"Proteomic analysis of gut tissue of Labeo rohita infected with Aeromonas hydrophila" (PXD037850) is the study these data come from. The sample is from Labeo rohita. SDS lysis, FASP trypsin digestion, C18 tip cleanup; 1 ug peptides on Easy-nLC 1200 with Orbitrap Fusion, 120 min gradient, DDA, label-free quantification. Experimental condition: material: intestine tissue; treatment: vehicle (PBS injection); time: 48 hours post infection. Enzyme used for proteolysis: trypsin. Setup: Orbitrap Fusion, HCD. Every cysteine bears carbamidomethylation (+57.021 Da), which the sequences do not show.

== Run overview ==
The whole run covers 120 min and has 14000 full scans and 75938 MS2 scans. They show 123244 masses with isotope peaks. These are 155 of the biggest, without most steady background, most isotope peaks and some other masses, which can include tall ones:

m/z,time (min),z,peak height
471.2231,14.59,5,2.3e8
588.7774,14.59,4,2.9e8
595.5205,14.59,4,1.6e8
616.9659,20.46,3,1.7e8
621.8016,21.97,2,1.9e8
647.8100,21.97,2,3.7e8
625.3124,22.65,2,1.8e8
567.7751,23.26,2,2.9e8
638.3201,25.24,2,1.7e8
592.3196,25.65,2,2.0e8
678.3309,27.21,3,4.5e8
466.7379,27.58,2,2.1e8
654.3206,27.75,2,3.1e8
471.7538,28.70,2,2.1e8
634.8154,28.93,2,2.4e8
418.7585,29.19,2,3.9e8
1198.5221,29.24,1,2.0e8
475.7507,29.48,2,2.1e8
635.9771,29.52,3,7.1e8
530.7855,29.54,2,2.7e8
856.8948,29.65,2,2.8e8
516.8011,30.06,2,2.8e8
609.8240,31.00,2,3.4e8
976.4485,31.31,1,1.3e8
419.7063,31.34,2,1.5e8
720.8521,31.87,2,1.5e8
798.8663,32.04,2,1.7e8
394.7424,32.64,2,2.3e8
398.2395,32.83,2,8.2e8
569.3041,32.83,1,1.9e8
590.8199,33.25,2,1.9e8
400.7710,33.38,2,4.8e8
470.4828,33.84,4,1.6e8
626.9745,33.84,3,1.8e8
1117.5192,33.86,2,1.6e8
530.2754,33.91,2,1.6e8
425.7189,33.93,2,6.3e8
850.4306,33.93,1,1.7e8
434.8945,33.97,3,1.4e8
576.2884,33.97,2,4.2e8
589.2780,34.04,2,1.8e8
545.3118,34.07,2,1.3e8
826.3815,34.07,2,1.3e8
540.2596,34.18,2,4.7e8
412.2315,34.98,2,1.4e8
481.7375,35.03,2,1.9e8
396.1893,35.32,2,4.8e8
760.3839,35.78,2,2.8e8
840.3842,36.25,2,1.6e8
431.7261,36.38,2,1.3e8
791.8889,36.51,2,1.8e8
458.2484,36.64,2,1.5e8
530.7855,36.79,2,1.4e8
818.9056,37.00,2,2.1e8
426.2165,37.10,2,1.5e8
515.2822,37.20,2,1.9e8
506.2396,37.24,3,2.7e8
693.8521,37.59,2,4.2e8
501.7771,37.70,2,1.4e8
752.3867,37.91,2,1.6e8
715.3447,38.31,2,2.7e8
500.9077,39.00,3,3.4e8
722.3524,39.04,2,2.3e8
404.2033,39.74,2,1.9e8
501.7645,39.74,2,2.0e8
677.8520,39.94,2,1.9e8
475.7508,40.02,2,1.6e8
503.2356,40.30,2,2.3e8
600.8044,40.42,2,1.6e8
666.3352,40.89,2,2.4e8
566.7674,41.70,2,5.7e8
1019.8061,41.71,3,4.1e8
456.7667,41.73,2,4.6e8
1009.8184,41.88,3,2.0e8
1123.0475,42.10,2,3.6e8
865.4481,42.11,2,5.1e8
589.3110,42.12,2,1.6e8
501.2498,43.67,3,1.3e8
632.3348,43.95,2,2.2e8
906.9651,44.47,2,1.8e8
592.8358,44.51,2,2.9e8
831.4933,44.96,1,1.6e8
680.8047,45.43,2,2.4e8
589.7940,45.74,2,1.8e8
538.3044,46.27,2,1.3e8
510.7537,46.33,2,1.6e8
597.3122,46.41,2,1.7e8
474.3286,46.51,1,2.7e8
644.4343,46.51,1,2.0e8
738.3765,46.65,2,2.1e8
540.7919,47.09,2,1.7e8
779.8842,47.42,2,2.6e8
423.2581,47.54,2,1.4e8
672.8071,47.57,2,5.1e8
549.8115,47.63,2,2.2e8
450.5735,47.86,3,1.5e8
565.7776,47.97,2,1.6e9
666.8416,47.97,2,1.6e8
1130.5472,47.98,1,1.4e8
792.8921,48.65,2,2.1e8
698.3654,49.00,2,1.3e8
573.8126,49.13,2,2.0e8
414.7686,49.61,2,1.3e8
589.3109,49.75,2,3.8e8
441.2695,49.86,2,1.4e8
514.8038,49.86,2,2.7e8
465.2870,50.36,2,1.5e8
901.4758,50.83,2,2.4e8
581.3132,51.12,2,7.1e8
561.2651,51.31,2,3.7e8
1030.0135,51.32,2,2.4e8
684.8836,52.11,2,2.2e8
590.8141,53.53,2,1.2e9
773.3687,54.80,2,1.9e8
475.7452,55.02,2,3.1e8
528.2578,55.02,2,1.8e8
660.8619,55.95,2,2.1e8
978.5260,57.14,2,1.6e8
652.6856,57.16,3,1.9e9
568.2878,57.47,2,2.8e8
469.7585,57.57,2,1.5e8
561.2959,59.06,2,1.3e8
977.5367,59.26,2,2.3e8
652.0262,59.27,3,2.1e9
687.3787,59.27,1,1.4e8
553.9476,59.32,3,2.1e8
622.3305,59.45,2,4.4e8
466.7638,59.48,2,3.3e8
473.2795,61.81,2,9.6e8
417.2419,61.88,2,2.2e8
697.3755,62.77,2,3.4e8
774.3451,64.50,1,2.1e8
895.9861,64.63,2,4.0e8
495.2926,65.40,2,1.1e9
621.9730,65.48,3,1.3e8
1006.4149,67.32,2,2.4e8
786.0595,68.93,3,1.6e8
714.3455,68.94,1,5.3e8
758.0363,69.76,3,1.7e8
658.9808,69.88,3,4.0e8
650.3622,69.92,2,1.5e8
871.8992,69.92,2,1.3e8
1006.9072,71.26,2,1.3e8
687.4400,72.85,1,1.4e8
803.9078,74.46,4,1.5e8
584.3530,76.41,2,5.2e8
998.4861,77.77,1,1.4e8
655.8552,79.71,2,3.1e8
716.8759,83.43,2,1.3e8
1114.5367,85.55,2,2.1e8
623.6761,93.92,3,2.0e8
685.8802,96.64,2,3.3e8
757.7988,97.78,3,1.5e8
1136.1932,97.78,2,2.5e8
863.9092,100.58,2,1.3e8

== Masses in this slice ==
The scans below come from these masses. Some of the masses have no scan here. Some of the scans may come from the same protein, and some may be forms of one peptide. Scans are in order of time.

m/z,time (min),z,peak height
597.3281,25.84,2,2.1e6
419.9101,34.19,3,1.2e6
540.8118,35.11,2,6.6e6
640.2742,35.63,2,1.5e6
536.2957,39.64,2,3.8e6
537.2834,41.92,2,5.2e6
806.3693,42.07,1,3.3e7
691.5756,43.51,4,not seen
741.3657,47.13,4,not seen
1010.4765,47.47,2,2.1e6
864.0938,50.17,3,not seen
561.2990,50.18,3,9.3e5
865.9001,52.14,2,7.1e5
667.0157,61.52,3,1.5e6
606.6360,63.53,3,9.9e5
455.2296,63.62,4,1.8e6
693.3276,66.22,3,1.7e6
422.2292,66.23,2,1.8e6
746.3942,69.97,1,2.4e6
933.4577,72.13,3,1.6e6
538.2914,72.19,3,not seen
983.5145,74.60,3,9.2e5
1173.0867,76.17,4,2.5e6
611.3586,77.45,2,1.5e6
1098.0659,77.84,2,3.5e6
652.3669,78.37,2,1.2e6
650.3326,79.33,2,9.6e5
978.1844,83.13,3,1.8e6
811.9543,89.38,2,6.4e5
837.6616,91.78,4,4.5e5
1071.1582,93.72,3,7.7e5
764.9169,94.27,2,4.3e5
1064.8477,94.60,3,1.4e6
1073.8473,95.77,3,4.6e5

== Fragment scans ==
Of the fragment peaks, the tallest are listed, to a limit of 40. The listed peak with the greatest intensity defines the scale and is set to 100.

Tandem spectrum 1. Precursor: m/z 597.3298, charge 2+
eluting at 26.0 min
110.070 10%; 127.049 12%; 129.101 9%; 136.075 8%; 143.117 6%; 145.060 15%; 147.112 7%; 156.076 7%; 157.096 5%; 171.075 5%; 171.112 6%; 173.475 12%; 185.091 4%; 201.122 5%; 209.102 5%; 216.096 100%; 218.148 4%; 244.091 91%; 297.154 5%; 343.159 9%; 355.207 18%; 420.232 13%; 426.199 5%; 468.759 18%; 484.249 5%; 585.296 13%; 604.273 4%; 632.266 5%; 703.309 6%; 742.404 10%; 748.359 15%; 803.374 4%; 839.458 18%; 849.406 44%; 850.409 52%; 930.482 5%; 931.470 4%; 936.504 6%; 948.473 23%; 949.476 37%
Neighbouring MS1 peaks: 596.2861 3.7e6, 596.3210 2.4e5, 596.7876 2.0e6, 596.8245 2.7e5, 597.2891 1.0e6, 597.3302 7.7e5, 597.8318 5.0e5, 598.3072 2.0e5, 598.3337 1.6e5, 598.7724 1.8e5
Peak annotations: 468.759 (y9++), 839.458 (y8), 420.232 (y8++), 742.404 (y7), 129.101 (y1-H2O), 147.112 (y1), 171.112 (b2), 143.117 (a2), 936.504 (y9)
Putative peptide: VASPPPTAQPTK
Match probability: 90%
Also possible: none
Protein: Tensin-1 isoform X3 (ROHU_023035, A0A498MRY7)

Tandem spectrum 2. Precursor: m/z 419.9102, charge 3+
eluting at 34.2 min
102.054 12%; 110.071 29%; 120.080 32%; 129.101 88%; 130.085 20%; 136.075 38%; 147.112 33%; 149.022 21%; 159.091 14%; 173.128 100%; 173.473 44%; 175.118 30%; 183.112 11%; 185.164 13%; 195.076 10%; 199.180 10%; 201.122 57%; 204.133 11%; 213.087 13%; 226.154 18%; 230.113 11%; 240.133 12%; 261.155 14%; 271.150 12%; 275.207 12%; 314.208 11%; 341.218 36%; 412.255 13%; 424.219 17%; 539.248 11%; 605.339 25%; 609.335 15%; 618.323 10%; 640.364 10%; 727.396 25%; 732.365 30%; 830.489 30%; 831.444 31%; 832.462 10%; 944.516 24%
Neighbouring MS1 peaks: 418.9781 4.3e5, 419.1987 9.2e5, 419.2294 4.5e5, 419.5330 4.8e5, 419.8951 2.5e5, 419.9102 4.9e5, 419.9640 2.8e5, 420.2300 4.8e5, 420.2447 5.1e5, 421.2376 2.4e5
Peak annotations: 173.128 (a2), 129.101 (y1-H2O), 201.122 (b2), 147.112 (y1), 831.444 (y7), 732.365 (y6), 944.516 (y8), 130.085 (y1-NH3), 275.207 (y2), 183.112 (b2-H2O), 314.208 (b3), 618.323 (y5)
Putative peptide: ISILVNNNDKK
Match probability: 99%
Also possible: none
Protein: Coatomer subunit delta (H4Q32_012995, A0ABQ8LZU7)

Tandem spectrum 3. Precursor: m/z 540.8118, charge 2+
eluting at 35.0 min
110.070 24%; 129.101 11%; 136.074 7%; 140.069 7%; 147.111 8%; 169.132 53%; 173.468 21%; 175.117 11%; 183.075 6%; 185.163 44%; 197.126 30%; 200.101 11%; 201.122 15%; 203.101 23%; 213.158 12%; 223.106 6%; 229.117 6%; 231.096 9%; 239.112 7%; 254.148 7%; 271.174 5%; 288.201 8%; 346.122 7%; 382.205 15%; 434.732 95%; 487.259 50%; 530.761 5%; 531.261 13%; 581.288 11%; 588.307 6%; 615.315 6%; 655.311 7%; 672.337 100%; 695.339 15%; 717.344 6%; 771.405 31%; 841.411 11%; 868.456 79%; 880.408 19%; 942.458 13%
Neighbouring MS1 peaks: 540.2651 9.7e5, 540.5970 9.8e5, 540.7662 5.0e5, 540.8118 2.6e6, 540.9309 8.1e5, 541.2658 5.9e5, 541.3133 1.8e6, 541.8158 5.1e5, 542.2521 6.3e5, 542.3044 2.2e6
Peak annotations: 672.337 (y6), 434.732 (y8++), 868.456 (y8), 169.132 (int. PV-CO), 487.259 (y4), 185.163 (a2), 771.405 (y7), 197.126 (int. PV), 382.205 (int. PVGQ), 213.158 (b2), 175.117 (y1), 254.148 (int. PVG), 655.311 (y6-NH3), 615.315 (y5)
Putative peptide: VLPVGQPSQR
Match probability: 99%
Also possible: none
Protein: Tensin-1 isoform X3 (ROHU_023035, A0A498MRY7)

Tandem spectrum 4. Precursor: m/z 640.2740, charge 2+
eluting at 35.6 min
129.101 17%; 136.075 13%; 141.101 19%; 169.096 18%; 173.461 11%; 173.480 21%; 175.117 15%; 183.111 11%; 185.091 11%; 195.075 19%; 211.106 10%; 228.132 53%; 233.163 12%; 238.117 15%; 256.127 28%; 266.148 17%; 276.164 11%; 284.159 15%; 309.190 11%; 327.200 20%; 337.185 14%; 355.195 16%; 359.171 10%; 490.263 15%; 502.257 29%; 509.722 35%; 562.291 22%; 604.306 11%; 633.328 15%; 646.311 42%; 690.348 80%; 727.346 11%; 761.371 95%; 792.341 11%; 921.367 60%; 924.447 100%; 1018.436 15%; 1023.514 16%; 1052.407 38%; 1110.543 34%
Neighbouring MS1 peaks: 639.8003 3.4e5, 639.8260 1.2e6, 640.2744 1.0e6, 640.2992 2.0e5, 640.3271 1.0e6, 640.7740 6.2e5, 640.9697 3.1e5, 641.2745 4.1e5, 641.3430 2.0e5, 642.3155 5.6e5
Peak annotations: 921.367 (y8), 228.132 (b2), 646.311 (y6), 1052.407 (y9), 502.257 (y4), 175.117 (y1), 276.164 (y2), 211.106 (b2-NH3), 359.171 (b3)
Putative peptide: LNMCDGSPETR
Match probability: 99%
Also possible: none
Protein: Tensin-1 isoform X3 (ROHU_023035, A0A498MRY7)
Apparently also in the isolation window: APSVYAGAGGSSVR (2+, m/z 639.83): 169.096 (b2), 256.127 (b3), 355.195 (b4), 562.291 (y6), 633.328 (y7), 690.348 (y8), 924.447 (y10), 1023.514 (y11), 1110.543 (y12)

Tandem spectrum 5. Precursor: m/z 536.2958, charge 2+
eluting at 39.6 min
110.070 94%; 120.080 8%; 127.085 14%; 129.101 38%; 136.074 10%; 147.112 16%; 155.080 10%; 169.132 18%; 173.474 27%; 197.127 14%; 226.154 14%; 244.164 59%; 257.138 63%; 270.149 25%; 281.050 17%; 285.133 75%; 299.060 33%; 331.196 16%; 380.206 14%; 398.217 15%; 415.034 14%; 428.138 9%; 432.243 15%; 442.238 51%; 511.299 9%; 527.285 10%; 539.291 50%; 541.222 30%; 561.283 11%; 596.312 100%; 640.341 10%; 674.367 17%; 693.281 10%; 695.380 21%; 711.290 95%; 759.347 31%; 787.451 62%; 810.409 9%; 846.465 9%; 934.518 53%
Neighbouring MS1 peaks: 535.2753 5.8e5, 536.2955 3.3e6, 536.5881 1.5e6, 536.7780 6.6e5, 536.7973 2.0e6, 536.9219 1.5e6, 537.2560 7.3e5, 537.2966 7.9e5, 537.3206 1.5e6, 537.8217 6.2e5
Peak annotations: 110.070 (Imm-H), 285.133 (b2), 257.138 (a2), 787.451 (y7), 244.164 (y2), 934.518 (y8), 129.101 (y1-H2O), 674.367 (y6), 331.196 (y3), 147.112 (y1), 432.243 (y4), 398.217 (b3), 380.206 (b3-H2O), 226.154 (y2-H2O), 561.283 (y5), 527.285 (parent-H2O++), 640.341 (b5), 511.299 (b4), 810.409 (b7-H2O), 120.080 (Imm-F)
Putative peptide: HFLIETSPK
Match probability: 99%
Also possible: none
Protein: Tensin-1 isoform X3 (ROHU_023035, A0A498MRY7)

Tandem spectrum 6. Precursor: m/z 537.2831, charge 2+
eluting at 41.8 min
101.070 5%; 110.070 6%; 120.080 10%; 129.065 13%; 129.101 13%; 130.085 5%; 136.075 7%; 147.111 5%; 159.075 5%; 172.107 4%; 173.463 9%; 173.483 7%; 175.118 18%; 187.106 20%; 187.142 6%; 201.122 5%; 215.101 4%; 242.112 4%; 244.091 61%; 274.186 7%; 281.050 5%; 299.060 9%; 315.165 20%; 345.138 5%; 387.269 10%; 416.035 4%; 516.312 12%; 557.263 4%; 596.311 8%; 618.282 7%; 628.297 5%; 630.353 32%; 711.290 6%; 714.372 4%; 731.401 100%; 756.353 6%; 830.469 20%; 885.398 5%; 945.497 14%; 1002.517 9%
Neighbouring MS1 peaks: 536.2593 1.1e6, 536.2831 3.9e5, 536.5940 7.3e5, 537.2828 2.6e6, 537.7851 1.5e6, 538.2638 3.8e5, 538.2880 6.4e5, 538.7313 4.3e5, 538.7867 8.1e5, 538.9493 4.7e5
Peak annotations: 731.401 (y6), 244.091 (b3), 630.353 (y5), 187.106 (int. DV-CO), 830.469 (y7), 315.165 (int. VTN), 175.118 (y1), 945.497 (y8), 129.065 (b2), 516.312 (y4), 387.269 (y3), 1002.517 (y9), 274.186 (y2), 201.122 (int. VT), 101.070 (a2), 345.138 (int. TNE), 714.372 (y6-NH3), 215.101 (int. DV)
Putative peptide: AGDVTNELVR
Match probability: 99%
Also possible: none
Protein: Tensin-1 isoform X3 (ROHU_023035, A0A498MRY7)

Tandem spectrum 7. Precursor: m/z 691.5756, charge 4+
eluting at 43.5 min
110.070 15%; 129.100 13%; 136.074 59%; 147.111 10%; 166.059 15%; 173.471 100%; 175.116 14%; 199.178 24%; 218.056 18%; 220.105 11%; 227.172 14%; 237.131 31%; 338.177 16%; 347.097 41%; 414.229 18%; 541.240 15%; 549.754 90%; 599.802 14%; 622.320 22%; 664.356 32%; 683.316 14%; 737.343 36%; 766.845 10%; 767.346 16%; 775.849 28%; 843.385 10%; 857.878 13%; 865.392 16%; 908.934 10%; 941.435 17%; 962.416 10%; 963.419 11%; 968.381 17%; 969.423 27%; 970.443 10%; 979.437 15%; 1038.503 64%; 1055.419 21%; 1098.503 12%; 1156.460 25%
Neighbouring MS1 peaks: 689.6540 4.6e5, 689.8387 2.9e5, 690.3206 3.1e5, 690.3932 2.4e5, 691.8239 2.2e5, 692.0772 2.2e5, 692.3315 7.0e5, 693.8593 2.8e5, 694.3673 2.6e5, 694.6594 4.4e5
Peak annotations: 136.074 (Imm-Y), 737.343 (y6), 237.131 (b2), 775.849 (b16++), 622.320 (y5), 767.346 (b16-H2O++ iso1), 338.177 (y2), 110.070 (Imm-H), 979.437 (y8), 175.116 (y1), 963.419 (y8-NH3 iso1), 962.416 (y8-NH3), 766.845 (b16-H2O++), 843.385 (y16++)
Putative peptide: VHSSSSVQEHLGSASGYANQN[+0.9840]GNIYR
Match probability: 90%
Also possible: none
Protein: Tensin-1 isoform X3 (ROHU_023035, A0A498MRY7)

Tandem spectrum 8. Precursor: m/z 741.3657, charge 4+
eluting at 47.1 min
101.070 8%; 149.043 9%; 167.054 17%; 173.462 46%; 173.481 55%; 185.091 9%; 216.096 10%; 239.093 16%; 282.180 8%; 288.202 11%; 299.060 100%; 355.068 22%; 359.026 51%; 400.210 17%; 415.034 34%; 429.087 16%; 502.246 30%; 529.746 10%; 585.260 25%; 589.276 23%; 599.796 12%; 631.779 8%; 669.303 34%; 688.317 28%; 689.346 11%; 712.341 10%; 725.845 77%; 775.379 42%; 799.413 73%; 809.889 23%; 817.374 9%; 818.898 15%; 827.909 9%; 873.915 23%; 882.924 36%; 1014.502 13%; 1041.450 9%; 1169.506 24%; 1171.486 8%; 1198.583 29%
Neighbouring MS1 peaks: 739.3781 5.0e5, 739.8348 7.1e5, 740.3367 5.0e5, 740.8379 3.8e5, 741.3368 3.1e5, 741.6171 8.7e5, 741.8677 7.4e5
Peak annotations: 725.845 (b13++), 799.413 (y7), 775.379 (b14++), 882.924 (b16++), 669.303 (b12++), 502.246 (y4), 1198.583 (y11), 585.260 (b10++), 1169.506 (b10), 873.915 (b16-H2O++), 809.889 (b15-H2O++), 589.276 (y5), 400.210 (y7++), 818.898 (b15++), 1014.502 (y9), 599.796 (y11++), 216.096 (int. SQ), 1041.450 (b9), 185.091 (int. PS), 282.180 (int. PAL), 101.070 (Imm-Q)
Putative peptide: TDRTDEVSHQPALVSQPSSQPLSPEEK
Match probability: 90%
Also possible: none
Protein: Tensin-1 isoform X3 (ROHU_023035, A0A498MRY7)

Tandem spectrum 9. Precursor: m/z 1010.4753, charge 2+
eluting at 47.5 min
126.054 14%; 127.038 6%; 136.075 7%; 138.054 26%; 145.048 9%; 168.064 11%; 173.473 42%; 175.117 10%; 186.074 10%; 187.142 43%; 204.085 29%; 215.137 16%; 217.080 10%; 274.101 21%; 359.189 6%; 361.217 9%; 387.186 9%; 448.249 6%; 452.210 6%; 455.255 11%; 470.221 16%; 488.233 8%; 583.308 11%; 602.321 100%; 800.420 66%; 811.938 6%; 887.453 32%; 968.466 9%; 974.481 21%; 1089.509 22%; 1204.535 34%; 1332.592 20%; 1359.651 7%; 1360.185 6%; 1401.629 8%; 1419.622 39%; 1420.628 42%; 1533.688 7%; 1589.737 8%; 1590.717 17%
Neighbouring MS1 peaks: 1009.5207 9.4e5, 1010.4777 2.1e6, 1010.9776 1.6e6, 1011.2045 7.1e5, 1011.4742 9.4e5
Peak annotations: 602.321 (y6), 800.420 (y8), 187.142 (a2), 1420.628 (y14 iso1), 1419.622 (y14), 1204.535 (y12), 887.453 (y9), 1089.509 (y11), 974.481 (y10), 274.101 (int. SEG), 1332.592 (y13), 215.137 (b2), 470.221 (b5-H2O), 583.308 (b6-H2O), 217.080 (int. SE), 175.117 (y1), 361.217 (y3), 387.186 (int. ISEG), 1589.737 (y16), 488.233 (b5), 448.249 (y4)
Putative peptide: TISEGLSQDDSSPTPGSSVR
Match probability: 99%
Also possible: none
Protein: Tensin-1 isoform X3 (ROHU_023035, A0A498MRY7)

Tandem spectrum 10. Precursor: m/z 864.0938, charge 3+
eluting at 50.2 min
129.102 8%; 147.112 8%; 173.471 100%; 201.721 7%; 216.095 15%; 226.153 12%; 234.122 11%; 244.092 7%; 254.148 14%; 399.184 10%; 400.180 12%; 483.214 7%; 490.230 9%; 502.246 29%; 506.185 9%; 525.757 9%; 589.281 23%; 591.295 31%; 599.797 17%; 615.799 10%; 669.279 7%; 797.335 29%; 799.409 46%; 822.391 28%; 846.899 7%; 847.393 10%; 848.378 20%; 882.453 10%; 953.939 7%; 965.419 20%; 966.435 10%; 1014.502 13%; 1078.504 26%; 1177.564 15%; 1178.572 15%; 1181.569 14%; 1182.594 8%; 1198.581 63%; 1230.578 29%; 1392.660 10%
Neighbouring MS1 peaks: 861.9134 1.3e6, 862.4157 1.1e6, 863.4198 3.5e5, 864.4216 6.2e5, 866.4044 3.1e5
Compared with scan 8, this peptide measures about 372.17 Da lighter. Shared peaks include scan 8's y4, y5, y7, y9, y11 and y11++. Shifted by that mass, divided by the ion's charge: that scan's b9 to 669.279 (b6 here), b10 to 797.335 (b7 here), b12++ to 483.214 (b9++ here).
Peak annotations: 1198.581 (y11), 799.409 (y7), 797.335 (b7), 502.246 (y4), 1078.504 (b10), 589.281 (y5), 965.419 (b9), 599.797 (y11++), 1177.564 (b11), 1178.572 (y22-H2O++), 216.095 (int. SQ), 1181.569 (y11-NH3), 1014.502 (y9), 400.180 (int. SQPS), 1392.660 (b13), 129.102 (y1-H2O), 147.112 (y1), 483.214 (b9++), 669.279 (b6)
Putative peptide: TDEVSHQPALVSQPSSQPLSPEEK
Match probability: 90%
Also possible: none
Protein: Tensin-1 isoform X3 (ROHU_023035, A0A498MRY7)

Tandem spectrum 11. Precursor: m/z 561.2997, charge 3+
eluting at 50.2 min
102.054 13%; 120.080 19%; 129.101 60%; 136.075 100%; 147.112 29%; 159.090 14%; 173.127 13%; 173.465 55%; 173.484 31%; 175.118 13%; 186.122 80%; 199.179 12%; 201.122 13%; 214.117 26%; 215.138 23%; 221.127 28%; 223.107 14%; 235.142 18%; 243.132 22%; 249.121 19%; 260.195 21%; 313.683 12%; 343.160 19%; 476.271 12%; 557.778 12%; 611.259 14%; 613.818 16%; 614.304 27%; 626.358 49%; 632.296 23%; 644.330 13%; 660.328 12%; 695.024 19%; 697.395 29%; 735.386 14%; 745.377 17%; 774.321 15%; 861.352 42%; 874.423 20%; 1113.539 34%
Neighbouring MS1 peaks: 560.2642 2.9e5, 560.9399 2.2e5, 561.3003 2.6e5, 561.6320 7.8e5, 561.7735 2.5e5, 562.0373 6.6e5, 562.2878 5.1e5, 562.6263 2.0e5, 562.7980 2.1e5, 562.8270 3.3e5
Peak annotations: 186.122 (a2), 626.358 (y5), 1113.539 (y10), 697.395 (y6), 214.117 (b2), 343.160 (b3), 745.377 (b14-H2O++), 613.818 (y11++), 102.054 (Imm-E), 175.118 (y1), 313.683 (y5++)
Putative peptide: NVELISDDVAPEKPR
Match probability: 99%
Also possible: none
Protein: Drebrin A isoform X1 (ROHU_027635, A0A498MA04)

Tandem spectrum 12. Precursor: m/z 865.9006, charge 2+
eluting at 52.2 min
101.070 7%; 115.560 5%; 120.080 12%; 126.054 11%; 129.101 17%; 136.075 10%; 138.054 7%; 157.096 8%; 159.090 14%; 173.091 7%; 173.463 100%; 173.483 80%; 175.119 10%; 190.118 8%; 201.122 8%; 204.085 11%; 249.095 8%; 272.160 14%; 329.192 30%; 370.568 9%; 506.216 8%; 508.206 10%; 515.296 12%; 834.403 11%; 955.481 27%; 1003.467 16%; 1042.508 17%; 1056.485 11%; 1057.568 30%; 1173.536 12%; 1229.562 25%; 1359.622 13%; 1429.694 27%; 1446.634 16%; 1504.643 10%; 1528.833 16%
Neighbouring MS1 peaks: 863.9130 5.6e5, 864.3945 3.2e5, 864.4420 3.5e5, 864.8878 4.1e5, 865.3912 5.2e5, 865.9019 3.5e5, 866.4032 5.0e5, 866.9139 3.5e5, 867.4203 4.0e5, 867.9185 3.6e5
Peak annotations: 329.192 (y3), 955.481 (y9), 1042.508 (y10), 129.101 (a2), 1446.634 (y14), 1359.622 (y13), 1173.536 (y11), 515.296 (y5), 175.119 (y1), 157.096 (b2), 101.070 (Imm-Q)
Putative peptide: GVQSGEMSPDEVSVPGR
Match probability: 90%
Also possible: none
Protein: Tensin-1 isoform X3 (ROHU_023035, A0A498MRY7)

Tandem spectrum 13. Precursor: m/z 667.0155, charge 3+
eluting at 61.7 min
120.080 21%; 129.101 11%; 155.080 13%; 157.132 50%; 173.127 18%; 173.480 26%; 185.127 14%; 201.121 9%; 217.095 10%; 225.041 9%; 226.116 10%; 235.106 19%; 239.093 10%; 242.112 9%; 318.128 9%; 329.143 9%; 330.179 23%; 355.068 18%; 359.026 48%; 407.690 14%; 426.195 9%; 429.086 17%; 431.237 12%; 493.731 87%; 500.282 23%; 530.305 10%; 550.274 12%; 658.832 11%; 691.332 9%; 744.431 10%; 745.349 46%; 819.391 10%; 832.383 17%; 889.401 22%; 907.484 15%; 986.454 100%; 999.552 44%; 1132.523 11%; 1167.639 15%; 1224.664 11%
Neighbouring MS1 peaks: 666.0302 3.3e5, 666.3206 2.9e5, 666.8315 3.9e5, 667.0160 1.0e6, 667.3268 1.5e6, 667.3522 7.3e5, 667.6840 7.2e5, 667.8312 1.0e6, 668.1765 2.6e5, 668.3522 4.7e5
Peak annotations: 157.132 (a2), 999.552 (y9), 500.282 (y9++), 120.080 (Imm-F), 832.383 (b9), 1167.639 (y11), 185.127 (b2), 431.237 (y3), 1224.664 (y12), 129.101 (y1-H2O), 744.431 (y6), 530.305 (y4), 226.116 (int. AGP), 318.128 (int. SET)
Putative peptide: AISETMAAGPAPSATIVHFK
Match probability: 90%
Also possible: none
Protein: Tensin-1 isoform X3 (ROHU_023035, A0A498MRY7)

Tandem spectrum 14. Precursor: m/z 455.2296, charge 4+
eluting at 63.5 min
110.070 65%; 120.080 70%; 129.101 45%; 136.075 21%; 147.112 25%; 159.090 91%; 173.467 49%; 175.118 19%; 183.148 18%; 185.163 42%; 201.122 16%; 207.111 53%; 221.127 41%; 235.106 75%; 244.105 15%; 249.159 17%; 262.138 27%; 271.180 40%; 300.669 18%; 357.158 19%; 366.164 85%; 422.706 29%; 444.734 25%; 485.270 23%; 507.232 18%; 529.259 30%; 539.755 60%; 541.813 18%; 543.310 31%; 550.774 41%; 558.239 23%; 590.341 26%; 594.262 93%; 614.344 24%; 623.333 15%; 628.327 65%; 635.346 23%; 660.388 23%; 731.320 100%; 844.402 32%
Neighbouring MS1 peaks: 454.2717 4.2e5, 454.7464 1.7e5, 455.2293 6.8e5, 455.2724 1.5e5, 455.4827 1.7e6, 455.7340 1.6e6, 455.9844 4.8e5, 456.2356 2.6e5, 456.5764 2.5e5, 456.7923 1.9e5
Peak annotations: 159.090 (Imm-W), 120.080 (Imm-F), 110.070 (Imm-H), 129.101 (y1-H2O), 185.163 (a2), 550.774 (y10++), 543.310 (y5), 262.138 (y2), 147.112 (y1), 444.734 (y8++), 614.344 (y6), 558.239 (int. PDHHA)
Putative peptide: VLDFGWPDHHAPALDK
Match probability: 90%
Also possible: none
Protein: Tensin-1 isoform X3 (ROHU_023035, A0A498MRY7)
Apparently also in the isolation window: LDKGDVISFIHSNSMR (4+, m/z 455.49): 175.118 (y1), 507.232 (y4), 529.259 (b5), 594.262 (y5), 628.327 (b6), 731.320 (y6), 844.402 (y7)

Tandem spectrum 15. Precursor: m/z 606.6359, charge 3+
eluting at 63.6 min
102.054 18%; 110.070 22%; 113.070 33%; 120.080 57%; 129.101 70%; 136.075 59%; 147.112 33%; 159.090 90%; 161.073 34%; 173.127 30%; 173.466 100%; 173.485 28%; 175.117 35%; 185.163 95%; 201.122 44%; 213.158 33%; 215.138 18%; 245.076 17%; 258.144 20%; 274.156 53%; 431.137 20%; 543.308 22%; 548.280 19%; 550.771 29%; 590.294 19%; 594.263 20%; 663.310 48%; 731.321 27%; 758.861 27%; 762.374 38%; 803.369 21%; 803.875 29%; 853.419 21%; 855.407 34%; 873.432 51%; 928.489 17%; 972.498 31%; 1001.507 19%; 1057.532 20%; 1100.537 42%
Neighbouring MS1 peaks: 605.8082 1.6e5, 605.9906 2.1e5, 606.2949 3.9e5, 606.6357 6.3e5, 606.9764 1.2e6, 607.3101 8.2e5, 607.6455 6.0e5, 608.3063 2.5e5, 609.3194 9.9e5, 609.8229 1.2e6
Same neutral mass as scan 14, in a different charge state and at about the same time. The peaks in common include that scan's y1, y5 and y10++.
Peak annotations: 185.163 (a2), 159.090 (Imm-W), 129.101 (y1-H2O), 120.080 (Imm-F), 663.310 (y12-H2O++), 1100.537 (y10), 213.158 (b2), 147.112 (y1), 803.875 (y14++ iso1), 550.771 (y10++), 543.308 (y5), 110.070 (Imm-H), 803.369 (y14++)
Putative peptide: VLDFGWPDHHAPALDK
Match probability: 90%
Also possible: none
Protein: Tensin-1 isoform X3 (ROHU_023035, A0A498MRY7)

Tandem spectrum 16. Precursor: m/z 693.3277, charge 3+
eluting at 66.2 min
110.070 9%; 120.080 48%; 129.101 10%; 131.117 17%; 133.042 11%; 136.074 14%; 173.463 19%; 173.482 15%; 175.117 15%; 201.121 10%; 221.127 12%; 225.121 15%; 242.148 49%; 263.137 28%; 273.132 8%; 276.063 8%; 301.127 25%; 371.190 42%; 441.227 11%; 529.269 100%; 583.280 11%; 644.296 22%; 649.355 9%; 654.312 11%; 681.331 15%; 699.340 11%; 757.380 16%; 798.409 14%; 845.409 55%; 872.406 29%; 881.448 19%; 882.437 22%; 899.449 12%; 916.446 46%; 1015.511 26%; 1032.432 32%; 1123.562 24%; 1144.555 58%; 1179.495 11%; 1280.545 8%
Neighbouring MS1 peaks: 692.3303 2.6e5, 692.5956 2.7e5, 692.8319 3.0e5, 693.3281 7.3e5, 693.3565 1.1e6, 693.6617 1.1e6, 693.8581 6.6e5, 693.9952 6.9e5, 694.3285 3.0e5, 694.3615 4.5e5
Peak annotations: 529.269 (y4), 120.080 (Imm-F), 1032.432 (y8), 872.406 (y7), 301.127 (b2), 644.296 (y5), 881.448 (b8-H2O), 757.380 (y6), 681.331 (b6-H2O), 175.117 (y1), 136.074 (Imm-Y), 798.409 (b7), 899.449 (b8), 133.042 (Imm-C(cam)), 441.227 (b8-H2O++), 1179.495 (y9), 699.340 (b6), 201.121 (int. IS), 110.070 (Imm-H), 1280.545 (y10), 276.063 (int. CD), 273.132 (a2)
Putative peptide: HYPISTVTFCDIDPQER
Match probability: 99%
Also possible: none
Protein: Tensin-1 isoform X3 (ROHU_023035, A0A498MRY7)

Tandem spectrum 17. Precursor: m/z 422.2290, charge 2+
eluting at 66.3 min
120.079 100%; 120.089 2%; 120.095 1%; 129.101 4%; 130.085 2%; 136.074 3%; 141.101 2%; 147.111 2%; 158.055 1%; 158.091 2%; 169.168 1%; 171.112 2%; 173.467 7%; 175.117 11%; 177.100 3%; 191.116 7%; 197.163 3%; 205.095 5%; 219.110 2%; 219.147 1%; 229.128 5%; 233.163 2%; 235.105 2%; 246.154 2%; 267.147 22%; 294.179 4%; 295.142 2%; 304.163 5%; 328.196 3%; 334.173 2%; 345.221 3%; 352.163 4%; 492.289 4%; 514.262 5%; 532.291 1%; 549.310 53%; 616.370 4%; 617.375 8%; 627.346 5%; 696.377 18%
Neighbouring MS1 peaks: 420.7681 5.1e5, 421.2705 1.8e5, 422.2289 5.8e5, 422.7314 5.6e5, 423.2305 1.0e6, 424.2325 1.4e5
Peak annotations: 120.079 (Imm-F), 549.310 (y5), 267.147 (a2), 696.377 (y6), 175.117 (y1), 229.128 (y2-NH3), 304.163 (int. GFV), 205.095 (int. FG), 492.289 (y4), 352.163 (b3), 177.100 (int. FG-CO), 345.221 (y3), 328.196 (y3-NH3), 295.142 (b2), 246.154 (y2), 171.112 (int. VA), 158.091 (y1-NH3)
Putative peptide: FFGFVAR
Match probability: 99%
Also possible: none
Protein: Tensin-1 isoform X3 (ROHU_023035, A0A498MRY7)

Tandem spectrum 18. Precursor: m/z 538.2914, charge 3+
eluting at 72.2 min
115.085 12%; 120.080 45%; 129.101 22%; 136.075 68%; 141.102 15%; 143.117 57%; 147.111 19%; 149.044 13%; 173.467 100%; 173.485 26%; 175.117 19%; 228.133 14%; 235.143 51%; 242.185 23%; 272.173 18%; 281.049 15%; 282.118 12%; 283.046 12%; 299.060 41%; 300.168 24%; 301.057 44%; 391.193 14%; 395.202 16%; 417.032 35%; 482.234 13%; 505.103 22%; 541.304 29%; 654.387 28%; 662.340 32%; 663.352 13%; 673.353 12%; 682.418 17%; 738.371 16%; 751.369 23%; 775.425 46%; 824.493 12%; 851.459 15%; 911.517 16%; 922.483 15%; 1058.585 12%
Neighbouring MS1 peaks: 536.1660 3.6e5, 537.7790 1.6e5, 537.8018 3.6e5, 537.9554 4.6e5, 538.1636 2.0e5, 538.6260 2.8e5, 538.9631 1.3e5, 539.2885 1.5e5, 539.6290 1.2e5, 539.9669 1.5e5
Peak annotations: 136.075 (Imm-Y), 235.143 (a2), 120.080 (Imm-F), 541.304 (y5), 654.387 (y6), 242.185 (y2-H2O), 129.101 (y1-H2O), 147.111 (y1), 395.202 (int. LSGH), 911.517 (y9), 391.193 (b3), 1058.585 (y10), 282.118 (int. SGH), 824.493 (y8)
Putative peptide: YVQYFSGLLSGHIK at M+1
Match probability: 99%
Also possible: none
Protein: Tensin-1 isoform X3 (ROHU_023035, A0A498MRY7)

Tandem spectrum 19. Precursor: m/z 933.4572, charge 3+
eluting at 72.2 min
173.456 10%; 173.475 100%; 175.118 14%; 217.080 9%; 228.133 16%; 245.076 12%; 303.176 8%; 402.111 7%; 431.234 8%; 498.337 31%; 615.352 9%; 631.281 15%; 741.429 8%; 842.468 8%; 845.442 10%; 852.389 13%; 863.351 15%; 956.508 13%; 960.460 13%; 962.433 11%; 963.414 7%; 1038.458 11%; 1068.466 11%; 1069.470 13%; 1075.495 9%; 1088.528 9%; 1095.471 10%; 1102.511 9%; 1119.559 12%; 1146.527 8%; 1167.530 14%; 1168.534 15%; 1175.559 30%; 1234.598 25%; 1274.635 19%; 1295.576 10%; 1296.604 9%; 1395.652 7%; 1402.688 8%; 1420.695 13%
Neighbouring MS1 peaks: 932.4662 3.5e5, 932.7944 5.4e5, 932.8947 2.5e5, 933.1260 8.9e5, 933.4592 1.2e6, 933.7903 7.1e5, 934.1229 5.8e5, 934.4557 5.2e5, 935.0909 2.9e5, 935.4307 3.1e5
Peak annotations: 498.337 (y4), 1234.598 (y10), 631.281 (b12-H2O++), 175.118 (y1), 956.508 (y8), 1420.695 (y12), 1038.458 (b9), 1095.471 (b10), 842.468 (y7), 1402.688 (y12-H2O)
Putative peptide: IQGMDHLENGPSVSVDYNTQDPLIR
Match probability: 90%
Also possible: none
Protein: Tensin-1 isoform X3 (ROHU_023035, A0A498MRY7)
Apparently also in the isolation window: AWHESQISEVQVQVSQNTEALQGAR (3+, m/z 932.46): 303.176 (y3), 431.234 (y4), 615.352 (y6), 845.442 (y8), 852.389 (b7), 1068.466 (b9), 1167.530 (b10)

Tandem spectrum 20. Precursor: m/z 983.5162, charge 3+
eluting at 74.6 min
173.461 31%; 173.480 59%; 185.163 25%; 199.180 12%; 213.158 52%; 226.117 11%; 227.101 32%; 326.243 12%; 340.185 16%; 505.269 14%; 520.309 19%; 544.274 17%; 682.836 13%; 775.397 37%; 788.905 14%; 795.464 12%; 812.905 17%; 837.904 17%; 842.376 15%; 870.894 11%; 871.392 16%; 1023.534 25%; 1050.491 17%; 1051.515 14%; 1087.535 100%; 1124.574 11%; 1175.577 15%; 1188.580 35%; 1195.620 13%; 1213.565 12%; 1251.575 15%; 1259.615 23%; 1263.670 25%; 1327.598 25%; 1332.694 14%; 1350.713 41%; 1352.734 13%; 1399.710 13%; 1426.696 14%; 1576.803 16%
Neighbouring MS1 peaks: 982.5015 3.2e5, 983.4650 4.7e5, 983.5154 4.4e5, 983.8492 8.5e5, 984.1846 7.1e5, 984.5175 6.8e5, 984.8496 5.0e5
Peak annotations: 1087.535 (y10), 213.158 (b2), 1350.713 (b12), 775.397 (y7), 1188.580 (y11), 227.101 (int. PE), 1023.534 (y10-CH4SO), 185.163 (a2), 1263.670 (b11), 1259.615 (y12), 544.274 (y10++), 340.185 (int. PLE), 1576.803 (b14), 788.905 (b14++), 1332.694 (b12-H2O), 1195.620 (y12-CH4SO), 795.464 (b7), 326.243 (b3)
Putative peptide: LVIPTRDPLEESPEIATPTNPAAEM[+15.9949]LK
Match probability: 90%
Also possible: none
Protein: Tensin-1 isoform X3 (ROHU_023035, A0A498MRY7)

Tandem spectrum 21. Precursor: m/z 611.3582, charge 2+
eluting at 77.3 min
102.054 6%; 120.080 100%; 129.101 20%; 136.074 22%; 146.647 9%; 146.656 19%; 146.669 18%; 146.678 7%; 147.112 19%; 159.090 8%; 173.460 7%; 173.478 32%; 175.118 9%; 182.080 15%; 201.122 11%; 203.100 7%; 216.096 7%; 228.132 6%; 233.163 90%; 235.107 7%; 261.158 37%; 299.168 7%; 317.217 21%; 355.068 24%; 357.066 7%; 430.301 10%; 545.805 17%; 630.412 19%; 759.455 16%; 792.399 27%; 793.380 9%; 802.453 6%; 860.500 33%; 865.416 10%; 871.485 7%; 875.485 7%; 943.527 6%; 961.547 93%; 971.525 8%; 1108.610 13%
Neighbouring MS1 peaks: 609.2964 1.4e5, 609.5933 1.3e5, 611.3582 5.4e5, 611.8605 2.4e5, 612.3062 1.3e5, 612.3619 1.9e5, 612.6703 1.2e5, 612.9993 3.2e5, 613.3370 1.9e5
Peak annotations: 120.080 (Imm-F), 961.547 (y9), 233.163 (a2), 261.158 (b2), 860.500 (y8), 792.399 (b7), 317.217 (y3), 129.101 (y1-H2O), 147.112 (y1), 630.412 (y6), 545.805 (y10-H2O++), 759.455 (y7), 1108.610 (y10), 201.122 (int. SL), 430.301 (y4), 203.100 (int. TT), 102.054 (Imm-E)
Putative peptide: LFTTESLIGLK
Match probability: 99%
Also possible: none
Protein: Coatomer subunit delta (H4Q32_012995, A0ABQ8LZU7)

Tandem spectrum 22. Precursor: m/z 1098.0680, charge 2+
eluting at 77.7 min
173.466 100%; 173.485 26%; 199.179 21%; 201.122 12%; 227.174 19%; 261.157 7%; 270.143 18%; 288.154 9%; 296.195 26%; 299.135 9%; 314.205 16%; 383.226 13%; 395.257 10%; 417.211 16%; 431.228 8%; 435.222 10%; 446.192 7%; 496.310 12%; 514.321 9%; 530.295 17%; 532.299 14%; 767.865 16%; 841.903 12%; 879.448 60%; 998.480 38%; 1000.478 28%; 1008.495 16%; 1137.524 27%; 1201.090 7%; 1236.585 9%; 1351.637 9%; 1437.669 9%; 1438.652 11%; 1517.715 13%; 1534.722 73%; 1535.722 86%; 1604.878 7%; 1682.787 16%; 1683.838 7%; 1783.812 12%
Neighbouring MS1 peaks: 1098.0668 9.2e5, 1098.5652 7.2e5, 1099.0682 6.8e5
Peak annotations: 1535.722 (y14 iso1), 1534.722 (y14), 879.448 (y8), 1137.524 (y10), 296.195 (b3-H2O), 199.179 (a2), 227.174 (b2), 270.143 (int. SVT-H2O), 767.865 (y14++), 1008.495 (y9), 314.205 (b3), 532.299 (y5), 1517.715 (y14-NH3), 496.310 (b5-H2O), 395.257 (b4-H2O), 435.222 (int. SVTF), 1236.585 (y11), 1437.669 (y13), 514.321 (b5), 288.154 (int. SVT)
Putative peptide: IISVTFPSNVEEPSYSANIK
Match probability: 90%
Also possible: none
Protein: Tensin-1 isoform X3 (ROHU_023035, A0A498MRY7)

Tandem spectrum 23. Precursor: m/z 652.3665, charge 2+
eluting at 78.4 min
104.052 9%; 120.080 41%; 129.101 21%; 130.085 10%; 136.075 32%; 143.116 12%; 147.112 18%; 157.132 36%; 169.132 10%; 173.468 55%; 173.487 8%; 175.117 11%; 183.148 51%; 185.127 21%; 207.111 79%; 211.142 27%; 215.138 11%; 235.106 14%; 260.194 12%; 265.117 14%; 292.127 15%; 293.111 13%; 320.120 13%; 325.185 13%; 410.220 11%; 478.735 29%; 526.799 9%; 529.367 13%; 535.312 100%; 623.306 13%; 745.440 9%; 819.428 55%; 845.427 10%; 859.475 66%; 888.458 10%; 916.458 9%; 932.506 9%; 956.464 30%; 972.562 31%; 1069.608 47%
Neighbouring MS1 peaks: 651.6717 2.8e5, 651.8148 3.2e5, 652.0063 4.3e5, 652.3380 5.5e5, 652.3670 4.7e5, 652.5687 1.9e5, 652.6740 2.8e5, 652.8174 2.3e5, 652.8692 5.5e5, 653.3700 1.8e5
Peak annotations: 535.312 (y10++), 207.111 (a2), 859.475 (y8), 183.148 (int. PL-CO), 1069.608 (y10), 120.080 (Imm-F), 972.562 (y9), 211.142 (int. PL), 129.101 (y1-H2O), 147.112 (y1), 235.106 (b2), 325.185 (int. PLN), 529.367 (y5), 260.194 (y2), 130.085 (y1-NH3), 745.440 (y7), 526.799 (y10-NH3++)
Putative peptide: SFPLNTDLGVLK
Match probability: 99%
Also possible: none
Protein: Coatomer subunit delta (H4Q32_012995, A0ABQ8LZU7)

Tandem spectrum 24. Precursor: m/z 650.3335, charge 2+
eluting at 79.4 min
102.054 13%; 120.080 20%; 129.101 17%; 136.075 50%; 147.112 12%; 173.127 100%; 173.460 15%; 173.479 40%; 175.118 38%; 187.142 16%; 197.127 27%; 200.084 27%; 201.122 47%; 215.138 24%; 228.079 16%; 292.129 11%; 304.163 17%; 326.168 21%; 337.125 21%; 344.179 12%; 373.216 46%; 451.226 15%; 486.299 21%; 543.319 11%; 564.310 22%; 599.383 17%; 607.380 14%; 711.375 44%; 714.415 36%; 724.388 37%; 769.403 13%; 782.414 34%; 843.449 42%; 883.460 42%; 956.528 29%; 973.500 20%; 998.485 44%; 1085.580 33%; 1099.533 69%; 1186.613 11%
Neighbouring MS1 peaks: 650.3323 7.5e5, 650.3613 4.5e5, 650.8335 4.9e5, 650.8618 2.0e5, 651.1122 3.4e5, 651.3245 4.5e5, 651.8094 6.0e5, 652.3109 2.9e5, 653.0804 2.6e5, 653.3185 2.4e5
Peak annotations: 173.127 (a2), 1099.533 (y9), 201.122 (b2), 711.375 (y5), 998.485 (y8), 883.460 (y7), 175.118 (y1), 782.414 (y6), 564.310 (y4), 120.080 (Imm-F), 451.226 (y3), 102.054 (Imm-E)
Putative peptide: SLTDTAFIFER
Match probability: 99%
Also possible: none
Protein: Drebrin A isoform X1 (ROHU_027635, A0A498MA04)
Apparently also in the isolation window: LTELEDLLPTR (2+, m/z 650.36): 215.138 (b2), 344.179 (b3), 373.216 (y3), 486.299 (y4), 599.383 (y5), 843.449 (y7), 956.528 (y8), 1085.580 (y9)

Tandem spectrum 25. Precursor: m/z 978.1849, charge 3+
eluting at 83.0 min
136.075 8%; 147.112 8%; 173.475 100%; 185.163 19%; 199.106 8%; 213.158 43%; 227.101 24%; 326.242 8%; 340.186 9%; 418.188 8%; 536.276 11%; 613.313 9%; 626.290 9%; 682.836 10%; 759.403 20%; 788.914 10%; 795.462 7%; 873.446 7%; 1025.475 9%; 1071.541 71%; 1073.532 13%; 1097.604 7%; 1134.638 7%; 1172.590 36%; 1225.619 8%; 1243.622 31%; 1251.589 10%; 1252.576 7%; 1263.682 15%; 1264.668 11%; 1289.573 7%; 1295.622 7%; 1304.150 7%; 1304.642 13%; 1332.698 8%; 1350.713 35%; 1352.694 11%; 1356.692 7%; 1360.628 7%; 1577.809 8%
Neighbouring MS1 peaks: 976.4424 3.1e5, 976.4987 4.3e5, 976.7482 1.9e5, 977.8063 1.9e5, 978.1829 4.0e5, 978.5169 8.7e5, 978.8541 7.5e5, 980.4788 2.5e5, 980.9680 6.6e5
Relative to scan 20, this peptide measures about 15.99 Da lighter. Shared peaks include that scan's b2, b3, b7, b11, b12 and b14++. Shifted by that mass, divided by the ion's charge: that scan's y7 to 759.403, y10 to 1071.541, y10++ to 536.276, y11 to 1172.590, y12 to 1243.622.
Peak annotations: 1071.541 (y10), 213.158 (b2), 1172.590 (y11), 1350.713 (b12), 1243.622 (y12), 227.101 (int. PE), 759.403 (y7), 185.163 (a2), 1263.682 (b11), 1304.642 (y24++ iso1), 536.276 (y10++), 788.914 (b14++), 340.186 (int. PLE), 613.313 (y12-H2O++), 199.106 (int. PT), 1332.698 (b12-H2O), 147.112 (y1), 326.242 (b3), 1225.619 (y12-H2O), 795.462 (b7), 1304.150 (y24++), 1134.638 (b10), 1295.622 (y24-NH3++), 873.446 (y8), 1356.692 (y13)
Putative peptide: LVIPTRDPLEESPEIATPTNPAAEMLK
Match probability: 99%
Also possible: none
Protein: Tensin-1 isoform X3 (ROHU_023035, A0A498MRY7)

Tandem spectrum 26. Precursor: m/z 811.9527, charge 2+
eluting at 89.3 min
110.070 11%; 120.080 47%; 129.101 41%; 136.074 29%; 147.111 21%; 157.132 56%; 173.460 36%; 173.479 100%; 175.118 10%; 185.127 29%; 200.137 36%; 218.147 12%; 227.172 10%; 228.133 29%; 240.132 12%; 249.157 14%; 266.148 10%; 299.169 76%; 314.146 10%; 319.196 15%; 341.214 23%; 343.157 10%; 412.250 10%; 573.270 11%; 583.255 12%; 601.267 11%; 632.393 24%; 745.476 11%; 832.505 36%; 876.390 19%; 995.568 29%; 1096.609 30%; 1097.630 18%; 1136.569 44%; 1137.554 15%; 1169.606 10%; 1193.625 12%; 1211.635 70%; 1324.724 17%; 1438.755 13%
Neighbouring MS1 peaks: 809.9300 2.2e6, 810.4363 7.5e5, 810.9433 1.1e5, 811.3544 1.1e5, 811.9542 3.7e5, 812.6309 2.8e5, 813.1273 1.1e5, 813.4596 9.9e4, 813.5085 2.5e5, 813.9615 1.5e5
Peak annotations: 299.169 (b3), 1211.635 (y11), 157.132 (a2), 129.101 (y1-H2O), 200.137 (y2-H2O), 832.505 (y8), 1096.609 (y10), 136.074 (Imm-Y), 995.568 (y9), 228.133 (int. IN), 185.127 (b2), 632.393 (y6), 341.214 (int. INL), 147.111 (y1), 1324.724 (y12), 319.196 (y3), 1438.755 (y13), 1193.625 (y11-H2O), 218.147 (y2), 745.476 (y7), 412.250 (b4), 227.172 (int. LL), 343.157 (int. NLD)
Putative peptide: AINLDTYSLSLLTAK
Match probability: 99%
Also possible: none
Protein: Drebrin A isoform X1 (ROHU_027635, A0A498MA04)

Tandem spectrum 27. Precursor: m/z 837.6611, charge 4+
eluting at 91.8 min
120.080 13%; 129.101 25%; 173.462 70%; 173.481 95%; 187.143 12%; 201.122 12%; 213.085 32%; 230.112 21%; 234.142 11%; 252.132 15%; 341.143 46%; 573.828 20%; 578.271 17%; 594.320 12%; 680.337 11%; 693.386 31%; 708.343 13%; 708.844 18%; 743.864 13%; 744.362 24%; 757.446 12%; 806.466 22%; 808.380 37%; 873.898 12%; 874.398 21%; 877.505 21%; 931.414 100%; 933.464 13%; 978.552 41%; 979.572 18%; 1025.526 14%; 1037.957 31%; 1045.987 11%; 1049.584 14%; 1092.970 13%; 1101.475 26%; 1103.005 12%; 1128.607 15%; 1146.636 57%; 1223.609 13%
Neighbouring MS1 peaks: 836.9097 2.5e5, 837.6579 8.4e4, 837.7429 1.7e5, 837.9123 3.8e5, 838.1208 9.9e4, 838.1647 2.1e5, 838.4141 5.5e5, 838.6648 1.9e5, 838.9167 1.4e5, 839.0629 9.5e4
Peak annotations: 931.414 (b17++), 1146.636 (y11), 341.143 (int. PDQ), 978.552 (y9), 808.380 (b15++), 213.085 (int. DP), 693.386 (y6), 1101.475 (b20++), 129.101 (y1-H2O), 806.466 (y7), 874.398 (b16++ iso1), 877.505 (y8), 573.828 (y11++), 708.844 (b13++ iso1), 578.271 (b11++), 1049.584 (y10), 743.864 (b14++), 120.080 (b2-H2O++), 1092.970 (b20-NH3++), 708.343 (b13++), 594.320 (y5), 873.898 (b16++), 234.142 (y2)
Putative peptide: KQGSTTDNVSHLFAEMDPDQPATAIVNFVSK
Match probability: 90%
Also possible: none
Protein: Tensin-1 isoform X3 (ROHU_023035, A0A498MRY7)

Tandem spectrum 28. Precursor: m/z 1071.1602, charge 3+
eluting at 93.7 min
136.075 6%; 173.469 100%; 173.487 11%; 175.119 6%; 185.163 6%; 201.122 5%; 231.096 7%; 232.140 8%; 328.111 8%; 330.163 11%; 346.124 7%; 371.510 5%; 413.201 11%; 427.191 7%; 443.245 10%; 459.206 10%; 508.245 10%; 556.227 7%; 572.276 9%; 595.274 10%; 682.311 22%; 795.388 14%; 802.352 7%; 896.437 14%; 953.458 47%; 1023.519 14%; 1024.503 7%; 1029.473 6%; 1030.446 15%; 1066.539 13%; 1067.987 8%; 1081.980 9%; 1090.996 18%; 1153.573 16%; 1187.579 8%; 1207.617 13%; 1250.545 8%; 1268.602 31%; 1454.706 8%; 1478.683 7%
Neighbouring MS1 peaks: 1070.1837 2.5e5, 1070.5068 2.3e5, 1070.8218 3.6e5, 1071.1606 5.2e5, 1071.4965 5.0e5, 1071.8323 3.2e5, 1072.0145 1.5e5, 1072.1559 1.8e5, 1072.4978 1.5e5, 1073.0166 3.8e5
Peak annotations: 953.458 (y9), 1268.602 (y12), 682.311 (y6), 1090.996 (y21++), 1153.573 (y11), 1030.446 (b9), 795.388 (y7), 896.437 (y8), 1066.539 (y10), 330.163 (int. TDI), 459.206 (b4), 595.274 (y5), 443.245 (int. TDIL), 508.245 (y4), 1081.980 (y21-H2O++), 1454.706 (y14), 328.111 (b3-H2O), 232.140 (y2), 427.191 (int. PNSQ), 346.124 (b3), 231.096 (b2), 802.352 (b7), 175.119 (y1), 201.122 (int. SL)
Putative peptide: ETDILDDDLPNSQEGNSVDSLGTLSSFEGR at M+1
Match probability: 99%
Also possible: none
Protein: Tensin-1 isoform X3 (ROHU_023035, A0A498MRY7)

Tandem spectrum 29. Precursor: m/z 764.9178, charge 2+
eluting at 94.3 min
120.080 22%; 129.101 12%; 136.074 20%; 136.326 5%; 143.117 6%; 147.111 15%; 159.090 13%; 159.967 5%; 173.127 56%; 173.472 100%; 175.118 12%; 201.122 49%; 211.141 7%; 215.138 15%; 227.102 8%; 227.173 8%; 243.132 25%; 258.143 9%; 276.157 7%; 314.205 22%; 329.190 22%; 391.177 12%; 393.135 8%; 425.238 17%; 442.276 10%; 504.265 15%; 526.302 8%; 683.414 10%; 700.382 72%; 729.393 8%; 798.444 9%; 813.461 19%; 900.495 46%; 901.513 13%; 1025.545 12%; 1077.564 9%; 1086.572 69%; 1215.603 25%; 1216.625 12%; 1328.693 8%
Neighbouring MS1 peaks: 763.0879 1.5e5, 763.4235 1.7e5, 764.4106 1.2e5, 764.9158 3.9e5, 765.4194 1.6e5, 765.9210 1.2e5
Peak annotations: 700.382 (y6), 1086.572 (y9), 173.127 (a2), 201.122 (b2), 900.495 (y8), 243.132 (int. LE), 1215.603 (y10), 314.205 (b3), 813.461 (y7), 425.238 (b4-H2O), 504.265 (y4), 147.111 (y1), 215.138 (int. LE-CO), 159.090 (Imm-W), 391.177 (y3), 129.101 (y1-H2O), 1025.545 (b9), 258.143 (y2-H2O), 1328.693 (y11), 227.173 (int. IL), 276.157 (y2), 211.141 (int. LP)
Putative peptide: SILEWSLPVIDEK
Match probability: 99%
Also possible: none
Protein: Coatomer subunit delta (H4Q32_012995, A0ABQ8LZU7)

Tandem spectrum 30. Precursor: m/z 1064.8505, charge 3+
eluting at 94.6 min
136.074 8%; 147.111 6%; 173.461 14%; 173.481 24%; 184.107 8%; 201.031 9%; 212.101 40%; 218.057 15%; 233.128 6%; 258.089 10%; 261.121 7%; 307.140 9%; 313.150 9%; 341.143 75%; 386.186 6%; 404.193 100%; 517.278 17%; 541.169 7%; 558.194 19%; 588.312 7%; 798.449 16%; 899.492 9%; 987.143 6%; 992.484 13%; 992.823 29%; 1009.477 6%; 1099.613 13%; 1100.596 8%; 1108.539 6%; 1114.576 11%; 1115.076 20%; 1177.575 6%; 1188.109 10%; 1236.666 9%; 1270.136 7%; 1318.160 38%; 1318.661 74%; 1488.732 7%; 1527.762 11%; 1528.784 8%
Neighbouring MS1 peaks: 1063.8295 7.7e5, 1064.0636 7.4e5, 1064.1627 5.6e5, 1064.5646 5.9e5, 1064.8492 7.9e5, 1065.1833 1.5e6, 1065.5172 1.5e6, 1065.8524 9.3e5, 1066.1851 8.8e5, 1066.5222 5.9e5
Peak annotations: 404.193 (y3), 341.143 (int. PNE), 1318.661 (y23++ iso1), 212.101 (int. PN), 1318.160 (y23++), 992.823 (y26+++ iso1), 1115.076 (y20++ iso1), 558.194 (b5), 517.278 (y4), 798.449 (y7), 218.057 (b2), 992.484 (y26+++), 1099.613 (y10), 1114.576 (y20++), 258.089 (int. CP), 1188.109 (y21++), 899.492 (y8), 307.140 (y2), 1236.666 (y11), 184.107 (int. PN-CO), 136.074 (Imm-Y), 261.121 (int. PY), 541.169 (b5-NH3), 588.312 (y5), 147.111 (y1), 233.128 (int. PY-CO)
Putative peptide: GCPNEPYFGCLSALVYQHSITPLALPCK
Match probability: 90%
Also possible: none
Protein: Tensin-1 isoform X3 (ROHU_023035, A0A498MRY7)

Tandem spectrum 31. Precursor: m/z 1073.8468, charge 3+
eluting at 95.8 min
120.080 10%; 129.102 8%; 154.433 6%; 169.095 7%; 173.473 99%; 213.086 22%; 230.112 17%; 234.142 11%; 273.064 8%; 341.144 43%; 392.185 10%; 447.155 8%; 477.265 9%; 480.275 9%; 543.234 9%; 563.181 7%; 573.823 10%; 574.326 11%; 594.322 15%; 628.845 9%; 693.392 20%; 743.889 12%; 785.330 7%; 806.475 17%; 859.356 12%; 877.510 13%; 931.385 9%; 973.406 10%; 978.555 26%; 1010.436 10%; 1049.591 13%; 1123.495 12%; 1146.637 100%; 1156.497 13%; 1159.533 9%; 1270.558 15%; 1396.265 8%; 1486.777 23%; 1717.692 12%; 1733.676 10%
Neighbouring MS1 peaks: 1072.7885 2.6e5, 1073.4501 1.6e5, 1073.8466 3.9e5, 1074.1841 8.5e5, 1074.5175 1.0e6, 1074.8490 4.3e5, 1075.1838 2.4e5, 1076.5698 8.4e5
Relative to scan 27, this peptide measures about 128.10 Da lighter. Shared peaks include scan 27's y5, y6, y7, y8, y9, y10, y11 and y11++.
Peak annotations: 1146.637 (y11), 341.144 (int. PDQ), 978.555 (y9), 1486.777 (y14), 213.086 (int. DP), 693.392 (y6), 806.475 (y7), 1270.558 (b12-NH3), 594.322 (y5), 1049.591 (y10), 877.510 (y8), 743.889 (y14++), 1123.495 (b11-NH3), 234.142 (y2), 574.326 (y11++ iso1), 973.406 (b18++), 120.080 (Imm-F), 573.823 (y11++), 480.275 (y4), 628.845 (y12-H2O++), 129.102 (y1-H2O), 785.330 (b8-H2O), 169.095 (int. PA)
Putative peptide: QGSTTDNVSHLFAEMDPDQPATAIVNFVSK
Match probability: 90%
Also possible: none
Protein: Tensin-1 isoform X3 (ROHU_023035, A0A498MRY7)

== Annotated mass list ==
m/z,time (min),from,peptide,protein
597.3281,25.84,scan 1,VASPPPTAQPTK,Tensin-1 isoform X3 (A0A498MRY7)
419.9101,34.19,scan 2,ISILVNNNDKK,Coatomer subunit delta (A0ABQ8LZU7)
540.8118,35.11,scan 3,VLPVGQPSQR,Tensin-1 isoform X3 (A0A498MRY7)
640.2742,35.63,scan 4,LNMCDGSPETR,Tensin-1 isoform X3 (A0A498MRY7)
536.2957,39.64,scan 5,HFLIETSPK,Tensin-1 isoform X3 (A0A498MRY7)
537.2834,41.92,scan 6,AGDVTNELVR,Tensin-1 isoform X3 (A0A498MRY7)
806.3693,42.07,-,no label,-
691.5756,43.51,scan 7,VHSSSSVQEHLGSASGYANQN[+0.9840]GNIYR,Tensin-1 isoform X3 (A0A498MRY7)
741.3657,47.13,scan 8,TDRTDEVSHQPALVSQPSSQPLSPEEK,Tensin-1 isoform X3 (A0A498MRY7)
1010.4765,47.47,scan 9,TISEGLSQDDSSPTPGSSVR,Tensin-1 isoform X3 (A0A498MRY7)
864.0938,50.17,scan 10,TDEVSHQPALVSQPSSQPLSPEEK,Tensin-1 isoform X3 (A0A498MRY7)
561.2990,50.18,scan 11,NVELISDDVAPEKPR,Drebrin A isoform X1 (A0A498MA04)
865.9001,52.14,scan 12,GVQSGEMSPDEVSVPGR,Tensin-1 isoform X3 (A0A498MRY7)
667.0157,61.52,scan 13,AISETMAAGPAPSATIVHFK,Tensin-1 isoform X3 (A0A498MRY7)
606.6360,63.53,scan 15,VLDFGWPDHHAPALDK,Tensin-1 isoform X3 (A0A498MRY7)
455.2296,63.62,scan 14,VLDFGWPDHHAPALDK,Tensin-1 isoform X3 (A0A498MRY7)
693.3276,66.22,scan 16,HYPISTVTFCDIDPQER,Tensin-1 isoform X3 (A0A498MRY7)
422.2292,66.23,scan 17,FFGFVAR,Tensin-1 isoform X3 (A0A498MRY7)
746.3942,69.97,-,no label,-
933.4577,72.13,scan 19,IQGMDHLENGPSVSVDYNTQDPLIR,Tensin-1 isoform X3 (A0A498MRY7)
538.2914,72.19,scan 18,YVQYFSGLLSGHIK at M+1,Tensin-1 isoform X3 (A0A498MRY7)
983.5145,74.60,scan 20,LVIPTRDPLEESPEIATPTNPAAEM[+15.9949]LK,Tensin-1 isoform X3 (A0A498MRY7)
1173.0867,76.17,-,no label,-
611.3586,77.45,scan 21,LFTTESLIGLK,Coatomer subunit delta (A0ABQ8LZU7)
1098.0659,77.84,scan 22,IISVTFPSNVEEPSYSANIK,Tensin-1 isoform X3 (A0A498MRY7)
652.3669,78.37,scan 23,SFPLNTDLGVLK,Coatomer subunit delta (A0ABQ8LZU7)
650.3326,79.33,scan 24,SLTDTAFIFER,Drebrin A isoform X1 (A0A498MA04)
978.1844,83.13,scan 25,LVIPTRDPLEESPEIATPTNPAAEMLK,Tensin-1 isoform X3 (A0A498MRY7)
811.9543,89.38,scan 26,AINLDTYSLSLLTAK,Drebrin A isoform X1 (A0A498MA04)
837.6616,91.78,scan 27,KQGSTTDNVSHLFAEMDPDQPATAIVNFVSK,Tensin-1 isoform X3 (A0A498MRY7)
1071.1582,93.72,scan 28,ETDILDDDLPNSQEGNSVDSLGTLSSFEGR at M+1,Tensin-1 isoform X3 (A0A498MRY7)
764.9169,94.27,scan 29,SILEWSLPVIDEK,Coatomer subunit delta (A0ABQ8LZU7)
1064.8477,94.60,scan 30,GCPNEPYFGCLSALVYQHSITPLALPCK,Tensin-1 isoform X3 (A0A498MRY7)
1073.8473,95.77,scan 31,QGSTTDNVSHLFAEMDPDQPATAIVNFVSK,Tensin-1 isoform X3 (A0A498MRY7)

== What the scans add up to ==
- Scans 1, 3, 4, 5, 6, 7, 8, 9, 10, 12, 13, 14, 15, 16, 17, 18, 19, 20, 22, 25, 27, 28, 30 and 31: 22 peptides of Tensin-1 isoform X3 (ROHU_023035, A0A498MRY7). These scans cover residues 157-176, 209-224, 289-298, 300-313, 446-470, 555-581, 630-659, 694-719, 975-991, 994-1013, 1519-1529, 1582-1593, 1595-1613, 1619-1673, 1700-1719, 1739-1755 and 1767-1804 of its 1812 residues.
- Scans 2, 21, 23 and 29: 4 peptides of Coatomer subunit delta (H4Q32_012995, A0ABQ8LZU7). These scans cover residues 289-299, 313-323, 328-339 and 412-424 of its 553 residues.
- Scans 11, 24 and 26: 3 peptides of Drebrin A isoform X1 (ROHU_027635, A0A498MA04). These scans cover residues 3-17, 296-306 and 555-569 of its 715 residues.